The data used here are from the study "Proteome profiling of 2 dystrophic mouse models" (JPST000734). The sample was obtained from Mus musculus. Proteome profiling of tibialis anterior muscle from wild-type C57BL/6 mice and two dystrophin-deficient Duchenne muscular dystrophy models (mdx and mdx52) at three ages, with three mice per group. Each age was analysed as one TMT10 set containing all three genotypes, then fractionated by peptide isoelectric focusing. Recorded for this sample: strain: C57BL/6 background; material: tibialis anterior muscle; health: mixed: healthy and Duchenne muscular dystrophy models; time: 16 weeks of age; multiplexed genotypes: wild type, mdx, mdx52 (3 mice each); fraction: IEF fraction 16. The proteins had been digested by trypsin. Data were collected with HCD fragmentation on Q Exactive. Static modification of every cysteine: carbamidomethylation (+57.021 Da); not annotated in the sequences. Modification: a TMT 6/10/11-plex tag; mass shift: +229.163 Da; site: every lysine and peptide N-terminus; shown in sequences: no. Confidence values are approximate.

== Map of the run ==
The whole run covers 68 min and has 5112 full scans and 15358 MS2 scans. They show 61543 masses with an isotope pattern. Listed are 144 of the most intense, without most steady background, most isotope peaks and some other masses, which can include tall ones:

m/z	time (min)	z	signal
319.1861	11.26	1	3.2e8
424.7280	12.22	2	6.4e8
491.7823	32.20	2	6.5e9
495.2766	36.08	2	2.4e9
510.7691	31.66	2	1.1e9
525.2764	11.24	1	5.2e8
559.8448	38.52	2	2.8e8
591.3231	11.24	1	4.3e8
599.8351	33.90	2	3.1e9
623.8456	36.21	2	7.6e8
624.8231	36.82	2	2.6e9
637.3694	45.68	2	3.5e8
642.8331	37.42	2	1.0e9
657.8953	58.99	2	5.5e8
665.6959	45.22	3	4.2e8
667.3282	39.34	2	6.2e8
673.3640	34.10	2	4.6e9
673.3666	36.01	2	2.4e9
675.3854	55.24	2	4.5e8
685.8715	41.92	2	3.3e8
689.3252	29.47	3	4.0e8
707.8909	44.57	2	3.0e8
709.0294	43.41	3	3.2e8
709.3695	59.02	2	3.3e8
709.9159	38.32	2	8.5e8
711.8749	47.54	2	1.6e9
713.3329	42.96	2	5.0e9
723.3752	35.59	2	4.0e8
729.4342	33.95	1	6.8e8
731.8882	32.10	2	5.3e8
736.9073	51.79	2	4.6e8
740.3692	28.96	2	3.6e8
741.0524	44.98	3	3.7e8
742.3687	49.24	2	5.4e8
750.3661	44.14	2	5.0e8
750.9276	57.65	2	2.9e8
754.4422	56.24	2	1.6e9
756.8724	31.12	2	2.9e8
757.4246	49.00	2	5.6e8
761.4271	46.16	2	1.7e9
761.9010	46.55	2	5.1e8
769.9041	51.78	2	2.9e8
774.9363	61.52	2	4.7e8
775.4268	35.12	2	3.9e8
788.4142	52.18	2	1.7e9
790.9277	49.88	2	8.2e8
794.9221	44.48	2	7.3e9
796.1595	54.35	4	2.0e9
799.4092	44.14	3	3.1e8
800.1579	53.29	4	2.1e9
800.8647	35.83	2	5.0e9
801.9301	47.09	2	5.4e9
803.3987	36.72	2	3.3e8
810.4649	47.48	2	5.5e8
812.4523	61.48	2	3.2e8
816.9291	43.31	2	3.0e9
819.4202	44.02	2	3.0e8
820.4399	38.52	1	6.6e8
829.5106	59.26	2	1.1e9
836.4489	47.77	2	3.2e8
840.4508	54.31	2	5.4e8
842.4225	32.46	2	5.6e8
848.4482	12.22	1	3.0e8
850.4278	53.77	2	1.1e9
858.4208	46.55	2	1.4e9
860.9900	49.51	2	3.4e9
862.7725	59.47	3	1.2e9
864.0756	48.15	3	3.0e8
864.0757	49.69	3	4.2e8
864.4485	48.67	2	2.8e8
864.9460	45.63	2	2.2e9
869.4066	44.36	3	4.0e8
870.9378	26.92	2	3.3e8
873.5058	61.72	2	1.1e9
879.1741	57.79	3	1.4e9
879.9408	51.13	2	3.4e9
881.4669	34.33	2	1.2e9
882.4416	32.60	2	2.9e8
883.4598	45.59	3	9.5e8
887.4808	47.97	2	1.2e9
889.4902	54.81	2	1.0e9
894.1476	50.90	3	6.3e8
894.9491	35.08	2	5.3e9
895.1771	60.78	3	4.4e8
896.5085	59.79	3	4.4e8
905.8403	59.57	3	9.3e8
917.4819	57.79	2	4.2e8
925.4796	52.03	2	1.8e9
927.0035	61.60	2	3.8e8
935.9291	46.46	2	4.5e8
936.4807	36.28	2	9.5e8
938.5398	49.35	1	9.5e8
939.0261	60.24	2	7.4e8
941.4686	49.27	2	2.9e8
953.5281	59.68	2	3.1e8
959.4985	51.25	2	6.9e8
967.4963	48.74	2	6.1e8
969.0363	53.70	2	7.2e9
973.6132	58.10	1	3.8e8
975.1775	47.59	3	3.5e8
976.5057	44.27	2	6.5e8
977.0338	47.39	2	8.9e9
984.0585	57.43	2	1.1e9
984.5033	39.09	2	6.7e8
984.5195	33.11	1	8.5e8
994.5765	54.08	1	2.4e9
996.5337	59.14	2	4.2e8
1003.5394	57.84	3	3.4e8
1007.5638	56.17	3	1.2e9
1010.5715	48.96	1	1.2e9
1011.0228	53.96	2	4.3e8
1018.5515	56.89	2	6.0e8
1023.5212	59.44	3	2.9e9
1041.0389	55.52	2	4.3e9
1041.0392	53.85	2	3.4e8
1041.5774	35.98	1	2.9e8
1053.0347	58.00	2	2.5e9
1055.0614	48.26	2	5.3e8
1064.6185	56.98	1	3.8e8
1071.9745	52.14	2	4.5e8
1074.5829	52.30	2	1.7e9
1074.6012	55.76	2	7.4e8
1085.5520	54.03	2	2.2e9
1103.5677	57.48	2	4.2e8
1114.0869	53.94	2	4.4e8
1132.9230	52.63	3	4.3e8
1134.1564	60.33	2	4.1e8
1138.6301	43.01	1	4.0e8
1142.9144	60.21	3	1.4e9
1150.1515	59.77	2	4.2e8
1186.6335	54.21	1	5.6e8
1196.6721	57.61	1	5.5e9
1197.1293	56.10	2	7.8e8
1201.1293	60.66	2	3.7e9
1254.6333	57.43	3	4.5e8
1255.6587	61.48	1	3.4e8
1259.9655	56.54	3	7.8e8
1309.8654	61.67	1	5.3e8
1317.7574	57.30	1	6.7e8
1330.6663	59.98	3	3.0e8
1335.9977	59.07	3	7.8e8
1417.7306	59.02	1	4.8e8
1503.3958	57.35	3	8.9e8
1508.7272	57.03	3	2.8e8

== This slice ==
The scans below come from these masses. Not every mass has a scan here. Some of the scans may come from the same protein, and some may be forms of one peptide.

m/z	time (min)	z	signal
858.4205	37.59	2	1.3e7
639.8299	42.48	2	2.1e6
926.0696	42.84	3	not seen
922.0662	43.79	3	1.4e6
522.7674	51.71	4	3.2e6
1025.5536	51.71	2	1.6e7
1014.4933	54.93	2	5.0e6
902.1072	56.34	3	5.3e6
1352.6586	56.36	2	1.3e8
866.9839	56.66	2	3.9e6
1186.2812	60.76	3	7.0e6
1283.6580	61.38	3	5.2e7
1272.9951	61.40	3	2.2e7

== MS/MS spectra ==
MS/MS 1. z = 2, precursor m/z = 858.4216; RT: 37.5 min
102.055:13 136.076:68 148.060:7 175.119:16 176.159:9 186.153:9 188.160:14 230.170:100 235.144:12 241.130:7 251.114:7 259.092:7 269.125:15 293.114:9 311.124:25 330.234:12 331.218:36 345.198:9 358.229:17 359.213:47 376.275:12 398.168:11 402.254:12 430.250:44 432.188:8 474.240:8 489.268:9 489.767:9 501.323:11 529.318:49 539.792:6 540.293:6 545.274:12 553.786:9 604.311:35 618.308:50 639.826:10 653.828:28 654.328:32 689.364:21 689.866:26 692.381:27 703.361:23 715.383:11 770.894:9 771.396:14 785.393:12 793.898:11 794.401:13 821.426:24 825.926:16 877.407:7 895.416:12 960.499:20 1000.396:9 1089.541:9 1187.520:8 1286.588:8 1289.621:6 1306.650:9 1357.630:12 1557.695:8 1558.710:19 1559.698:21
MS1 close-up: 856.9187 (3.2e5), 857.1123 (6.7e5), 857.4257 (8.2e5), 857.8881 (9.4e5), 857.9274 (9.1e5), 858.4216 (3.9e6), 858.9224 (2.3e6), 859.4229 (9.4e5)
Possible sequences:
#1 EAVYEREEAVYE (confidence 99%)
Protein: Titin (Ttn, A2ASS6)
Fragment assignments: [(102.055, "immonium E"), (136.076, "immonium Y"), (148.060, "y1+"), (230.170, "cleaved tag"), (259.092, "internal EE"), (293.114, "y2-H2O+"), (311.124, "y2+"), (331.218, "a1+"), (359.213, "b1+"), (402.254, "a2+"), (430.250, "b2+"), (489.268, "b6++"), (489.767, "b6++ M+1"), (501.323, "a3+"), (529.318, "b3+"), (545.274, "b7-NH3++"), (553.786, "b7++"), (618.308, "b8++"), (653.828, "b9++"), (654.328, "b9++ M+1"), (692.381, "b4+"), (703.361, "b10++"), (821.426, "b5+"), (877.407, "y7-H2O+"), (895.416, "y7+"), (960.499, "b6-NH3+"), (1089.541, "b7-NH3+"), (1187.520, "y9+"), (1286.588, "y10+"), (1289.621, "b9-NH3+"), (1306.650, "b9+"), (1357.630, "y11+")]

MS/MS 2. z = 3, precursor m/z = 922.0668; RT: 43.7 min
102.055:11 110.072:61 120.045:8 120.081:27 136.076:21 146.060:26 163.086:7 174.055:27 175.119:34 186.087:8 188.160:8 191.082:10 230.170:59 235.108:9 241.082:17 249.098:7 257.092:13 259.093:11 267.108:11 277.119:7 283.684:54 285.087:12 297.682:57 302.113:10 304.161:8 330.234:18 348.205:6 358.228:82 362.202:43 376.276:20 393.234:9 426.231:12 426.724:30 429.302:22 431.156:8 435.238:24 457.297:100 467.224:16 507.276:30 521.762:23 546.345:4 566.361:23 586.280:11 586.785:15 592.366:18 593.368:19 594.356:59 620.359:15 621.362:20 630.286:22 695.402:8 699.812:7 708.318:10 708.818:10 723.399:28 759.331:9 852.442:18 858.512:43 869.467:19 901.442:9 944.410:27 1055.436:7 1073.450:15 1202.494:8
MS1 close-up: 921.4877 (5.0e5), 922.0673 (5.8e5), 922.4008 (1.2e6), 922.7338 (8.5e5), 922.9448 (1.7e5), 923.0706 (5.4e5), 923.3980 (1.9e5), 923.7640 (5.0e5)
Possible sequences:
#1 QVHEEW[+3.9949]EEDFEEGQEYYER (confidence 90%)
Protein: Titin (Ttn, A2ASS6)
Fragment assignments: [(102.055, "immonium E"), (110.072, "immonium H"), (120.081, "immonium F"), (136.076, "immonium Y"), (175.119, "y1+"), (186.087, "internal GQ"), (230.170, "cleaved tag"), (241.082, "internal EE-H2O"), (249.098, "internal HE-H2O"), (259.093, "internal EE"), (267.108, "internal HE"), (277.119, "internal FE"), (297.682, "b3++"), (304.161, "y2+"), (330.234, "a1+"), (358.228, "b1+"), (362.202, "b4++"), (426.724, "b5++"), (429.302, "a2+"), (457.297, "b2+"), (467.224, "y3+"), (521.762, "b6++"), (566.361, "a3+"), (586.280, "b7++"), (586.785, "b7++ M+1"), (594.356, "b3+"), (630.286, "y4+"), (695.402, "a4+"), (708.318, "b9++"), (708.818, "b9++ M+1"), (723.399, "b4+"), (759.331, "y5+"), (852.442, "b5+"), (944.410, "y7+"), (1055.436, "y8-H2O+"), (1073.450, "y8+"), (1202.494, "y9+")]

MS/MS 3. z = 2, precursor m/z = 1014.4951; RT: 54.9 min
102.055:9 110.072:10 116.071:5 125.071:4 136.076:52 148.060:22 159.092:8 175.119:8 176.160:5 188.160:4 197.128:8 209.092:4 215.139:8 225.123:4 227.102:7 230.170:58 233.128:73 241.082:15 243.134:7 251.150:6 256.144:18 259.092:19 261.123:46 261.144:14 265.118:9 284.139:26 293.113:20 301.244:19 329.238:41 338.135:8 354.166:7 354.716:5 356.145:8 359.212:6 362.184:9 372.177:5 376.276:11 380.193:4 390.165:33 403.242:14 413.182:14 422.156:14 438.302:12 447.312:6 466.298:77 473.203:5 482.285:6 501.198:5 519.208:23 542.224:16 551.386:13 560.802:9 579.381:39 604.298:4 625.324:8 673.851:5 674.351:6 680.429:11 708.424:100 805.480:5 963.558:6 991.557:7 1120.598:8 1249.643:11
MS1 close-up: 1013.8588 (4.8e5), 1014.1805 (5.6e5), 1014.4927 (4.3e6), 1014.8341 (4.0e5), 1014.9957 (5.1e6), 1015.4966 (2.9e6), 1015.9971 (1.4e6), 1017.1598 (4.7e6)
Possible sequences:
#1 VHIEPWEEPYEELE (confidence 99%)
Protein: Titin (Ttn, A2ASS6)
Fragment assignments: [(102.055, "immonium E"), (110.072, "immonium H"), (136.076, "immonium Y"), (148.060, "y1+"), (159.092, "immonium W"), (209.092, "internal EP-H2O"), (227.102, "internal EP"), (230.170, "cleaved tag"), (233.128, "internal PY-CO"), (241.082, "internal EE-H2O"), (243.134, "y2-H2O+"), (251.150, "internal HI"), (256.144, "internal PW-CO"), (259.092, "internal EE"), (261.123, "internal PY"), (261.144, "y2+"), (265.118, "internal YE-CO"), (284.139, "internal PW"), (293.113, "internal YE"), (301.244, "a1+"), (329.238, "b1+"), (338.135, "internal EEP-H2O"), (356.145, "internal EEP"), (362.184, "internal HIE-H2O"), (372.177, "y3-H2O+"), (380.193, "internal HIE"), (390.165, "internal EPY"), (413.182, "internal EPW"), (422.156, "internal YEE"), (438.302, "a2+"), (466.298, "b2+"), (519.208, "internal EEPY"), (542.224, "internal EPWE"), (551.386, "a3+"), (560.802, "b7++"), (579.381, "b3+"), (625.324, "b8++"), (673.851, "b9++"), (674.351, "b9++ M+1"), (680.429, "a4+"), (708.424, "b4+"), (805.480, "b5+"), (963.558, "a6+"), (991.557, "b6+"), (1120.598, "b7+"), (1249.643, "b8+")]

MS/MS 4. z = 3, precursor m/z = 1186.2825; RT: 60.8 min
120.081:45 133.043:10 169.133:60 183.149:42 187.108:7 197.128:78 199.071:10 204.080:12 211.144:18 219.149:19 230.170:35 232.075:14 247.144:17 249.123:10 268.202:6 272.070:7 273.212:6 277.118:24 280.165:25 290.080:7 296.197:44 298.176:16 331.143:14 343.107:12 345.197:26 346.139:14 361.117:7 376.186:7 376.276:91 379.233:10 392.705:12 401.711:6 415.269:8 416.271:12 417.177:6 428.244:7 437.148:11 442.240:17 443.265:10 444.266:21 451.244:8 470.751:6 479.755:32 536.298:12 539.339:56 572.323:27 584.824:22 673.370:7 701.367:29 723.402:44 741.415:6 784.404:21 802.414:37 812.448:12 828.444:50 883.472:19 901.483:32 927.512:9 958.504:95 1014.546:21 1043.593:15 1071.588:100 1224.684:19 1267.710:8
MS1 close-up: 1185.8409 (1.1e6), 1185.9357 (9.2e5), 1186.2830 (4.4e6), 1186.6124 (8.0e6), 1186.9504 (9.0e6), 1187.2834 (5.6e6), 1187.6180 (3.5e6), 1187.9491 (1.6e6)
Possible sequences:
#1 DVQETVGLPVVFECAVSGSEPISVSW[+15.9949]YK (confidence 90%)
Protein: Titin (Ttn, A2ASS6)
Fragment assignments: [(120.081, "immonium F"), (133.043, "immonium C(cam)"), (169.133, "internal PV-CO"), (183.149, "internal LP-CO"), (187.108, "internal VS"), (197.128, "internal PV"), (204.080, "internal CA-CO"), (211.144, "internal LP"), (219.149, "internal VF-CO"), (230.170, "cleaved tag"), (232.075, "internal CA"), (247.144, "internal VF"), (249.123, "internal FE-CO"), (272.070, "internal EC-H2O"), (277.118, "internal FE"), (280.165, "internal PIS-H2O"), (290.080, "internal EC"), (296.197, "internal PVV"), (298.176, "internal PIS"), (331.143, "internal CAV"), (343.107, "internal ECA-H2O"), (345.197, "b1+"), (361.117, "internal ECA"), (376.186, "internal VFE"), (376.276, "y1+"), (416.271, "a2+"), (437.148, "internal FEC"), (443.265, "internal PVVF"), (444.266, "b2+"), (539.339, "y2+"), (572.323, "b3+"), (673.370, "a4+"), (701.367, "b4+"), (723.402, "y3-H2O+"), (741.415, "y3+"), (784.404, "b5-H2O+"), (802.414, "b5+"), (828.444, "y4+"), (883.472, "b6-H2O+"), (901.483, "b6+"), (927.512, "y5+"), (958.504, "b7+"), (1014.546, "y6+"), (1043.593, "a8+"), (1071.588, "b8+"), (1224.684, "y8+"), (1267.710, "b10+")]

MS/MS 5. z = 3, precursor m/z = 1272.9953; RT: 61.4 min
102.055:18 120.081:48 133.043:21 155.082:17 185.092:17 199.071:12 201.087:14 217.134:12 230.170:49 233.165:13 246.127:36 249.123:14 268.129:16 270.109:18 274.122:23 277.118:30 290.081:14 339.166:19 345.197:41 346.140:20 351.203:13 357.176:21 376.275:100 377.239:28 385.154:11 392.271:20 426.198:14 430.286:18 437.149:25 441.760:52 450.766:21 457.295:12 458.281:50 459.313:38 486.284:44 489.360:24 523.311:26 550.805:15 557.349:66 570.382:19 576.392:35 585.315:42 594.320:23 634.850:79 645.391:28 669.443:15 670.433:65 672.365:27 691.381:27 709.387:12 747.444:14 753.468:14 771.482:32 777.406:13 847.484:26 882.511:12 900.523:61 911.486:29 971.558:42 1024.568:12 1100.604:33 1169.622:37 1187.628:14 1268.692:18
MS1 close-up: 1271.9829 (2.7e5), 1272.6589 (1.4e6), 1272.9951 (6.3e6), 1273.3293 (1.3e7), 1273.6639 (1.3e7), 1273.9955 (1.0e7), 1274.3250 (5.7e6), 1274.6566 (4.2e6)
Possible sequences:
#1 DIVLTEAESVGSSAIFECLVSPSTAITTWM[+15.9949]K (confidence 90%)
Protein: Titin (Ttn, A2ASS6)
Fragment assignments: [(102.055, "immonium E"), (120.081, "immonium F"), (133.043, "immonium C(cam)"), (185.092, "internal SP"), (201.087, "internal EA"), (230.170, "cleaved tag"), (246.127, "internal CL-CO"), (249.123, "internal FE-CO"), (274.122, "internal CL"), (277.118, "internal FE"), (290.081, "internal EC"), (345.197, "b1+"), (357.176, "internal PSTA"), (376.275, "y1+"), (430.286, "a2+"), (437.149, "internal FEC"), (458.281, "b2+"), (459.313, "y2-CH4SO+"), (523.311, "y2+"), (557.349, "b3+"), (645.391, "y3-CH4SO+"), (670.433, "b4+"), (691.381, "y3-H2O+"), (709.387, "y3+"), (753.468, "b5-H2O+"), (771.482, "b5+"), (847.484, "y5-CH4SO+"), (882.511, "b6-H2O+"), (900.523, "b6+"), (911.486, "y5+"), (971.558, "b7+"), (1024.568, "y6+"), (1100.604, "b8+"), (1169.622, "b9-H2O+"), (1187.628, "b9+"), (1268.692, "b10-H2O+")]

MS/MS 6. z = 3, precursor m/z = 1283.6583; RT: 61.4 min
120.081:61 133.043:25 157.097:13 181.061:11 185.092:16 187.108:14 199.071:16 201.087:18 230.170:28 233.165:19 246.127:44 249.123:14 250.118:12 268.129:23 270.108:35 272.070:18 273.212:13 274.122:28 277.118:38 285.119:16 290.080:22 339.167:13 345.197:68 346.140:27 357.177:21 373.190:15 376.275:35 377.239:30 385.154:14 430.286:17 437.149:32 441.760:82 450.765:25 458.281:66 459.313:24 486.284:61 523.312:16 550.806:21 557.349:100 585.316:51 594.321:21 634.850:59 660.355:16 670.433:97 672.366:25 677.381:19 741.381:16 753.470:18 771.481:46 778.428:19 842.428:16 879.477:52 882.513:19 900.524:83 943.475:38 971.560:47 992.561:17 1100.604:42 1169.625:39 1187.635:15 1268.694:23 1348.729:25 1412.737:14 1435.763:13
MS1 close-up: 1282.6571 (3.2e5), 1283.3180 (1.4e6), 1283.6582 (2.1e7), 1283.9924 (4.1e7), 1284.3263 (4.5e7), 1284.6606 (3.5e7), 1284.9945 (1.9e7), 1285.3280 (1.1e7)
Compared with scan 5, the neutral mass is about 31.99 Da heavier. Shared peaks include that scan's b4+, b5+, b6+, b7+, b8+, b9+, y1+ and y2+. Moved by the same mass: that scan's y3+ to 741.381, y5+ to 943.475.
Possible sequences:
#1 DIVLTEAESVGSSAIFECLVSPSTAITTW[+31.9898]M[+15.9949]K (confidence 90%)
Protein: Titin (Ttn, A2ASS6)
Fragment assignments: [(120.081, "immonium F"), (133.043, "immonium C(cam)"), (157.097, "internal VG"), (185.092, "internal SP"), (187.108, "internal SV"), (201.087, "internal EA"), (230.170, "cleaved tag"), (246.127, "internal CL-CO"), (249.123, "internal FE-CO"), (272.070, "internal EC-H2O"), (274.122, "internal CL"), (277.118, "internal FE"), (290.080, "internal EC"), (345.197, "b1+"), (357.177, "internal PSTA"), (373.190, "internal CLV"), (376.275, "y1+"), (430.286, "a2+"), (437.149, "internal FEC"), (458.281, "b2+"), (459.313, "y2-CH4SO+"), (523.312, "y2+"), (557.349, "b3+"), (670.433, "b4+"), (677.381, "y3-CH4SO+"), (741.381, "y3+"), (753.470, "b5-H2O+"), (771.481, "b5+"), (778.428, "y4-CH4SO+"), (842.428, "y4+"), (879.477, "y5-CH4SO+"), (882.513, "b6-H2O+"), (900.524, "b6+"), (943.475, "y5+"), (971.560, "b7+"), (992.561, "y6-CH4SO+"), (1100.604, "b8+"), (1169.625, "b9-H2O+"), (1187.635, "b9+"), (1268.694, "b10-H2O+"), (1348.729, "y10-CH4SO+"), (1412.737, "y10+"), (1435.763, "y11-CH4SO+")]

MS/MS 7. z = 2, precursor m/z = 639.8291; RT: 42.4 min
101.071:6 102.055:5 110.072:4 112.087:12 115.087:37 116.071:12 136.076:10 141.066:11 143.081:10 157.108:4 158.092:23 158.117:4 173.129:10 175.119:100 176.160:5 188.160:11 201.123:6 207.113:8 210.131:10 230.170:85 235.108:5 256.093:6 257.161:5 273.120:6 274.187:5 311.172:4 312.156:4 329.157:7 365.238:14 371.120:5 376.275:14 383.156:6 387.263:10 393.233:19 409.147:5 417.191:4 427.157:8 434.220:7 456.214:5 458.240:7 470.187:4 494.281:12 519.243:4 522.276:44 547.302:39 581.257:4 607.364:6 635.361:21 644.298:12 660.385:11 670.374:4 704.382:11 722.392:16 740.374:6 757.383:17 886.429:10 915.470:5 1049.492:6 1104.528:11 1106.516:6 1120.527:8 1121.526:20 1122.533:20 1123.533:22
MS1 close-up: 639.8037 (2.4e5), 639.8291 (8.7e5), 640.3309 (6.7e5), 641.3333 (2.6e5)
Possible sequences:
#1 YEISIDGD[-18.0106]R (confidence 45%)
#2 YEISID[-18.0106]GDR (confidence 40%)
Localization is not certain.
Protein: Titin (Ttn, A2ASS6)
Fragment assignments, taking the likeliest candidate: [(102.055, "immonium E"), (112.087, "immonium R-NH3"), (136.076, "immonium Y"), (157.108, "y1-H2O+"), (158.092, "y1-NH3+"), (173.129, "internal IS-CO"), (175.119, "y1+"), (201.123, "internal IS"), (230.170, "cleaved tag"), (329.157, "y3+"), (365.238, "a1+"), (383.156, "internal IDGD[-18.0106]"), (393.233, "b1+"), (427.157, "y4-NH3+"), (494.281, "a2+"), (522.276, "b2+"), (607.364, "a3+"), (635.361, "b3+"), (644.298, "y6+"), (704.382, "b4-H2O+"), (722.392, "b4+"), (757.383, "y7+"), (886.429, "y8+")]

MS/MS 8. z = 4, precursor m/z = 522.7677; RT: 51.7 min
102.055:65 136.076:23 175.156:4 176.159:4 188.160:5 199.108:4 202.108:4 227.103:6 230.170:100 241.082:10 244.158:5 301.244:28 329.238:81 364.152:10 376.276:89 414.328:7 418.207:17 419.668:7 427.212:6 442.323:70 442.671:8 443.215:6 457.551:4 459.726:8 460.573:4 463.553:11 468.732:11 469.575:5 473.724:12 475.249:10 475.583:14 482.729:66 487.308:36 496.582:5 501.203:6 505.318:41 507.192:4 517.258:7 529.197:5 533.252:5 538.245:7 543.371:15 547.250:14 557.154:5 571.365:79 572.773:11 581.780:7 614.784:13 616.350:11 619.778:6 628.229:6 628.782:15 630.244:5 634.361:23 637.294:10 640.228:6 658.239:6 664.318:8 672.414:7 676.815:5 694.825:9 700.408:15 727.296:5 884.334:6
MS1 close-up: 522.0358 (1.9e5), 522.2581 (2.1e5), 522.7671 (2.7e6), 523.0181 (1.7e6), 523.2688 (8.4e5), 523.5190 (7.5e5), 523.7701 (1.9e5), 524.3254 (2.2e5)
Possible sequences: no confident match

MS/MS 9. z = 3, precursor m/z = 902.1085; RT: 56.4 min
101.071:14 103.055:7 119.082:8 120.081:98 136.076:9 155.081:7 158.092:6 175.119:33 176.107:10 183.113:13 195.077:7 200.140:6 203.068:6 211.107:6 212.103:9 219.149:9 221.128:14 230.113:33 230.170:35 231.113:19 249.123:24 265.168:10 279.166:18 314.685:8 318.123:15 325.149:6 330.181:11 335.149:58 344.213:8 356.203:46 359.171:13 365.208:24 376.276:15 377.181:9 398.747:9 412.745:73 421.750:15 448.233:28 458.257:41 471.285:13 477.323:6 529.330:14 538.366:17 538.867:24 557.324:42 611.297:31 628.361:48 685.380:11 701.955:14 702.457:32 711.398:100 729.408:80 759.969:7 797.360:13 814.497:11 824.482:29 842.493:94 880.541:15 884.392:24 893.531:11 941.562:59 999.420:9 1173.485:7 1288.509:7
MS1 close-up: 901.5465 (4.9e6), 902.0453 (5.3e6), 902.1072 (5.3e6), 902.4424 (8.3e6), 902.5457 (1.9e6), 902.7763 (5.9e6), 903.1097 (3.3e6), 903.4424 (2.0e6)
Possible sequences:
#1 NNVATLVFTQVDSSDSGEYICR (confidence 99%)
Protein: Titin (Ttn, A2ASS6)
Fragment assignments: [(101.071, "immonium Q"), (120.081, "immonium F"), (136.076, "immonium Y"), (158.092, "y1-NH3+"), (175.119, "y1+"), (203.068, "internal DS"), (212.103, "internal TQ-H2O"), (221.128, "internal FT-CO"), (230.113, "internal TQ"), (230.170, "cleaved tag"), (231.113, "internal FT-H2O"), (249.123, "internal FT"), (318.123, "y2-NH3+"), (335.149, "y2+"), (344.213, "b1+"), (359.171, "internal FTQ-H2O"), (377.181, "internal FTQ"), (448.233, "y3+"), (458.257, "b2+"), (529.330, "a3+"), (557.324, "b3+"), (611.297, "y4+"), (628.361, "b4+"), (711.398, "b5-H2O+"), (729.408, "b5+"), (797.360, "y6+"), (814.497, "a6+"), (824.482, "b6-H2O+"), (842.493, "b6+"), (884.392, "y7+"), (941.562, "b7+"), (999.420, "y8+"), (1173.485, "y10+"), (1288.509, "y11+")]

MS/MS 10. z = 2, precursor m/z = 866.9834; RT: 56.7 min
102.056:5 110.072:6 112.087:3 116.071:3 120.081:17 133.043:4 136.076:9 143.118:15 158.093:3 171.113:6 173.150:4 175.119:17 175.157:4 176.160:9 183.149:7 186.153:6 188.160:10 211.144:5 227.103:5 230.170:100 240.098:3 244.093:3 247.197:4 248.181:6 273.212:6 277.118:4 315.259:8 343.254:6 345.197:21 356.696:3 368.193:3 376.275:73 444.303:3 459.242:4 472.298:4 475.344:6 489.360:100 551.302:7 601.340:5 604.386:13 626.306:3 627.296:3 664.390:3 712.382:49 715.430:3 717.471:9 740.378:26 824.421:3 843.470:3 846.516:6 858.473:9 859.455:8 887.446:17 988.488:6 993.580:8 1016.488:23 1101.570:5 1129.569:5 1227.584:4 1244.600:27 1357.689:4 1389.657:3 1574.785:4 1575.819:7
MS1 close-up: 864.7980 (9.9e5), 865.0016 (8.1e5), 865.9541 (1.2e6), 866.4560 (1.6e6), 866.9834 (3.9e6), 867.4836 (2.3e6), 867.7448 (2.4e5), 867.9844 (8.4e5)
Possible sequences:
#1 DND[-18.0106]AIFEIDIK (confidence 85%)
Protein: Titin (Ttn, A2ASS6)
Fragment assignments: [(102.056, "immonium E"), (120.081, "immonium F"), (230.170, "cleaved tag"), (277.118, "internal FE"), (345.197, "b1+"), (376.275, "y1+"), (459.242, "b2+"), (489.360, "y2+"), (604.386, "y3+"), (627.296, "b4+"), (712.382, "a5+"), (717.471, "y4+"), (740.378, "b5+"), (846.516, "y5+"), (858.473, "precursor-NH3++"), (859.455, "a6+"), (887.446, "b6+"), (988.488, "a7+"), (993.580, "y6+"), (1016.488, "b7+"), (1101.570, "a8+"), (1129.569, "b8+"), (1227.584, "b9-NH3+"), (1244.600, "b9+"), (1357.689, "b10+")]

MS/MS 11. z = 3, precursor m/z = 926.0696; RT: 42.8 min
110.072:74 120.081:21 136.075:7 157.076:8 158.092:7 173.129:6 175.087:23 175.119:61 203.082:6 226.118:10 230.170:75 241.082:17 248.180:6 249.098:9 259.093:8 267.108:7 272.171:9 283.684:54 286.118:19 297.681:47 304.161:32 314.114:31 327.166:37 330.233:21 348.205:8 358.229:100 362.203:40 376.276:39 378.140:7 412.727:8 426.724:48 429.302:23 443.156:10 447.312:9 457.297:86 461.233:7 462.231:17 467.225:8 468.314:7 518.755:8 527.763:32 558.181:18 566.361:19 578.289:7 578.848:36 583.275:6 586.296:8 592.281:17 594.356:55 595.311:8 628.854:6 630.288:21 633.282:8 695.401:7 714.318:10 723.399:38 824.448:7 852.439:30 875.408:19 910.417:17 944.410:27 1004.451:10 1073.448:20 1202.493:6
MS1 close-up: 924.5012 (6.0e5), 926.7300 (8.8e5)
Compared with scan 2, the neutral mass is about 12.01 Da heavier. The peaks in common include scan 2's b5++, y1+, y2+, y3+, y4+, y7+, y8+ and y9+. Moved by the same mass, divided by the ion's charge: scan 2's b6++ to 527.763, b7++ to 592.281, b9++ to 714.318.
Possible sequences:
#1 QVHEEW[+15.9949]EEDFEEGQEYYER (confidence 90%)
Protein: Titin (Ttn, A2ASS6)
Fragment assignments: [(110.072, "immonium H"), (120.081, "immonium F"), (136.075, "immonium Y"), (158.092, "y1-NH3+"), (175.119, "y1+"), (230.170, "cleaved tag"), (241.082, "internal EE-H2O"), (249.098, "internal HE-H2O"), (259.093, "internal EE"), (267.108, "internal HE"), (297.681, "b3++"), (304.161, "y2+"), (330.233, "a1+"), (358.229, "b1+"), (362.203, "b4++"), (426.724, "b5++"), (429.302, "a2+"), (457.297, "b2+"), (467.225, "y3+"), (518.755, "b6-H2O++"), (527.763, "b6++"), (566.361, "a3+"), (583.275, "b7-H2O++"), (592.281, "b7++"), (594.356, "b3+"), (630.288, "y4+"), (695.401, "a4+"), (714.318, "b9++"), (723.399, "b4+"), (824.448, "a5+"), (852.439, "b5+"), (944.410, "y7+"), (1073.448, "y8+"), (1202.493, "y9+")]

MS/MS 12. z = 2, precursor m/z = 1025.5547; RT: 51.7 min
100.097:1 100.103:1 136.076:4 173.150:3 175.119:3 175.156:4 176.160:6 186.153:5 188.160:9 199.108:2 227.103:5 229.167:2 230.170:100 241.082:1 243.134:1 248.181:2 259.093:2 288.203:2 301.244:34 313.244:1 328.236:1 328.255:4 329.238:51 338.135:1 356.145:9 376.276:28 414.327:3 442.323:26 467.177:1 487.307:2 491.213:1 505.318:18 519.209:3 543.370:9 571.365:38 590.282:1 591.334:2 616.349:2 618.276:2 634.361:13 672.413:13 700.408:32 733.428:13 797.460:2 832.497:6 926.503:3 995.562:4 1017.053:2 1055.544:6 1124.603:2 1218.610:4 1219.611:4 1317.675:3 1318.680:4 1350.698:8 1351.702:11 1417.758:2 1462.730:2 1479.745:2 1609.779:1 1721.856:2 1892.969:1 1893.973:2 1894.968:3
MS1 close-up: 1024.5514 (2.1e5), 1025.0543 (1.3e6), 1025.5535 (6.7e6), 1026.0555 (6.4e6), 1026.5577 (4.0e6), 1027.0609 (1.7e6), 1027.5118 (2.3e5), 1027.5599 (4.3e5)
Possible sequences:
#1 VLEEPEEYVVEEK (confidence 99%)
Protein: Titin (Ttn, A2ASS6)
Fragment assignments: [(136.076, "immonium Y"), (199.108, "internal EP-CO"), (227.103, "internal EP"), (230.170, "cleaved tag"), (241.082, "internal EE-H2O"), (243.134, "internal LE"), (259.093, "internal EE"), (301.244, "a1+"), (329.238, "b1+"), (338.135, "internal EEP-H2O"), (356.145, "internal EEP"), (376.276, "y1+"), (414.327, "a2+"), (442.323, "b2+"), (487.307, "y2-H2O+"), (505.318, "y2+"), (519.209, "internal PEEY"), (543.370, "a3+"), (571.365, "b3+"), (616.349, "y3-H2O+"), (618.276, "internal PEEYV"), (634.361, "y3+"), (672.413, "a4+"), (700.408, "b4+"), (733.428, "y4+"), (797.460, "b5+"), (832.497, "y5+"), (926.503, "b6+"), (995.562, "y6+"), (1055.544, "b7+"), (1124.603, "y7+"), (1218.610, "b8+"), (1219.611, "b8+ M+1"), (1317.675, "b9+"), (1318.680, "b9+ M+1"), (1350.698, "y9+"), (1351.702, "y9+ M+1"), (1479.745, "y10+"), (1721.856, "y12+")]

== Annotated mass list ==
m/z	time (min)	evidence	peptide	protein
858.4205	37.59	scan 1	EAVYEREEAVYE	Ttn
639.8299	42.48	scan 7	YEISIDGD[-18.0106]R (site uncertain)	Ttn
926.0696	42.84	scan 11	QVHEEW[+15.9949]EEDFEEGQEYYER	Ttn
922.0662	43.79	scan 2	QVHEEW[+3.9949]EEDFEEGQEYYER	Ttn
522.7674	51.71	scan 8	unknown	-
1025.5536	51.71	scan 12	VLEEPEEYVVEEK	Ttn
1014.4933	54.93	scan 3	VHIEPWEEPYEELE	Ttn
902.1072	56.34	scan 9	NNVATLVFTQVDSSDSGEYICR	Ttn
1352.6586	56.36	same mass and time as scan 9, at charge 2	NNVATLVFTQVDSSDSGEYICR	Ttn
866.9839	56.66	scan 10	DND[-18.0106]AIFEIDIK	Ttn
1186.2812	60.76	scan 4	DVQETVGLPVVFECAVSGSEPISVSW[+15.9949]YK	Ttn
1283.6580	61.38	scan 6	DIVLTEAESVGSSAIFECLVSPSTAITTW[+31.9898]M[+15.9949]K	Ttn
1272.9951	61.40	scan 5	DIVLTEAESVGSSAIFECLVSPSTAITTWM[+15.9949]K	Ttn

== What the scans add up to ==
- Scans 1, 2, 3, 4, 5, 6, 7, 9, 10, 11 and 12: 9 peptides of Titin (Ttn, A2ASS6). These scans cover residues 8901-8922, 8953-8980, 9558-9568, 9591-9599, 9941-9952, 9955-9968, 9998-10016, 10405-10417 and 12912-12942 of its 35213 residues.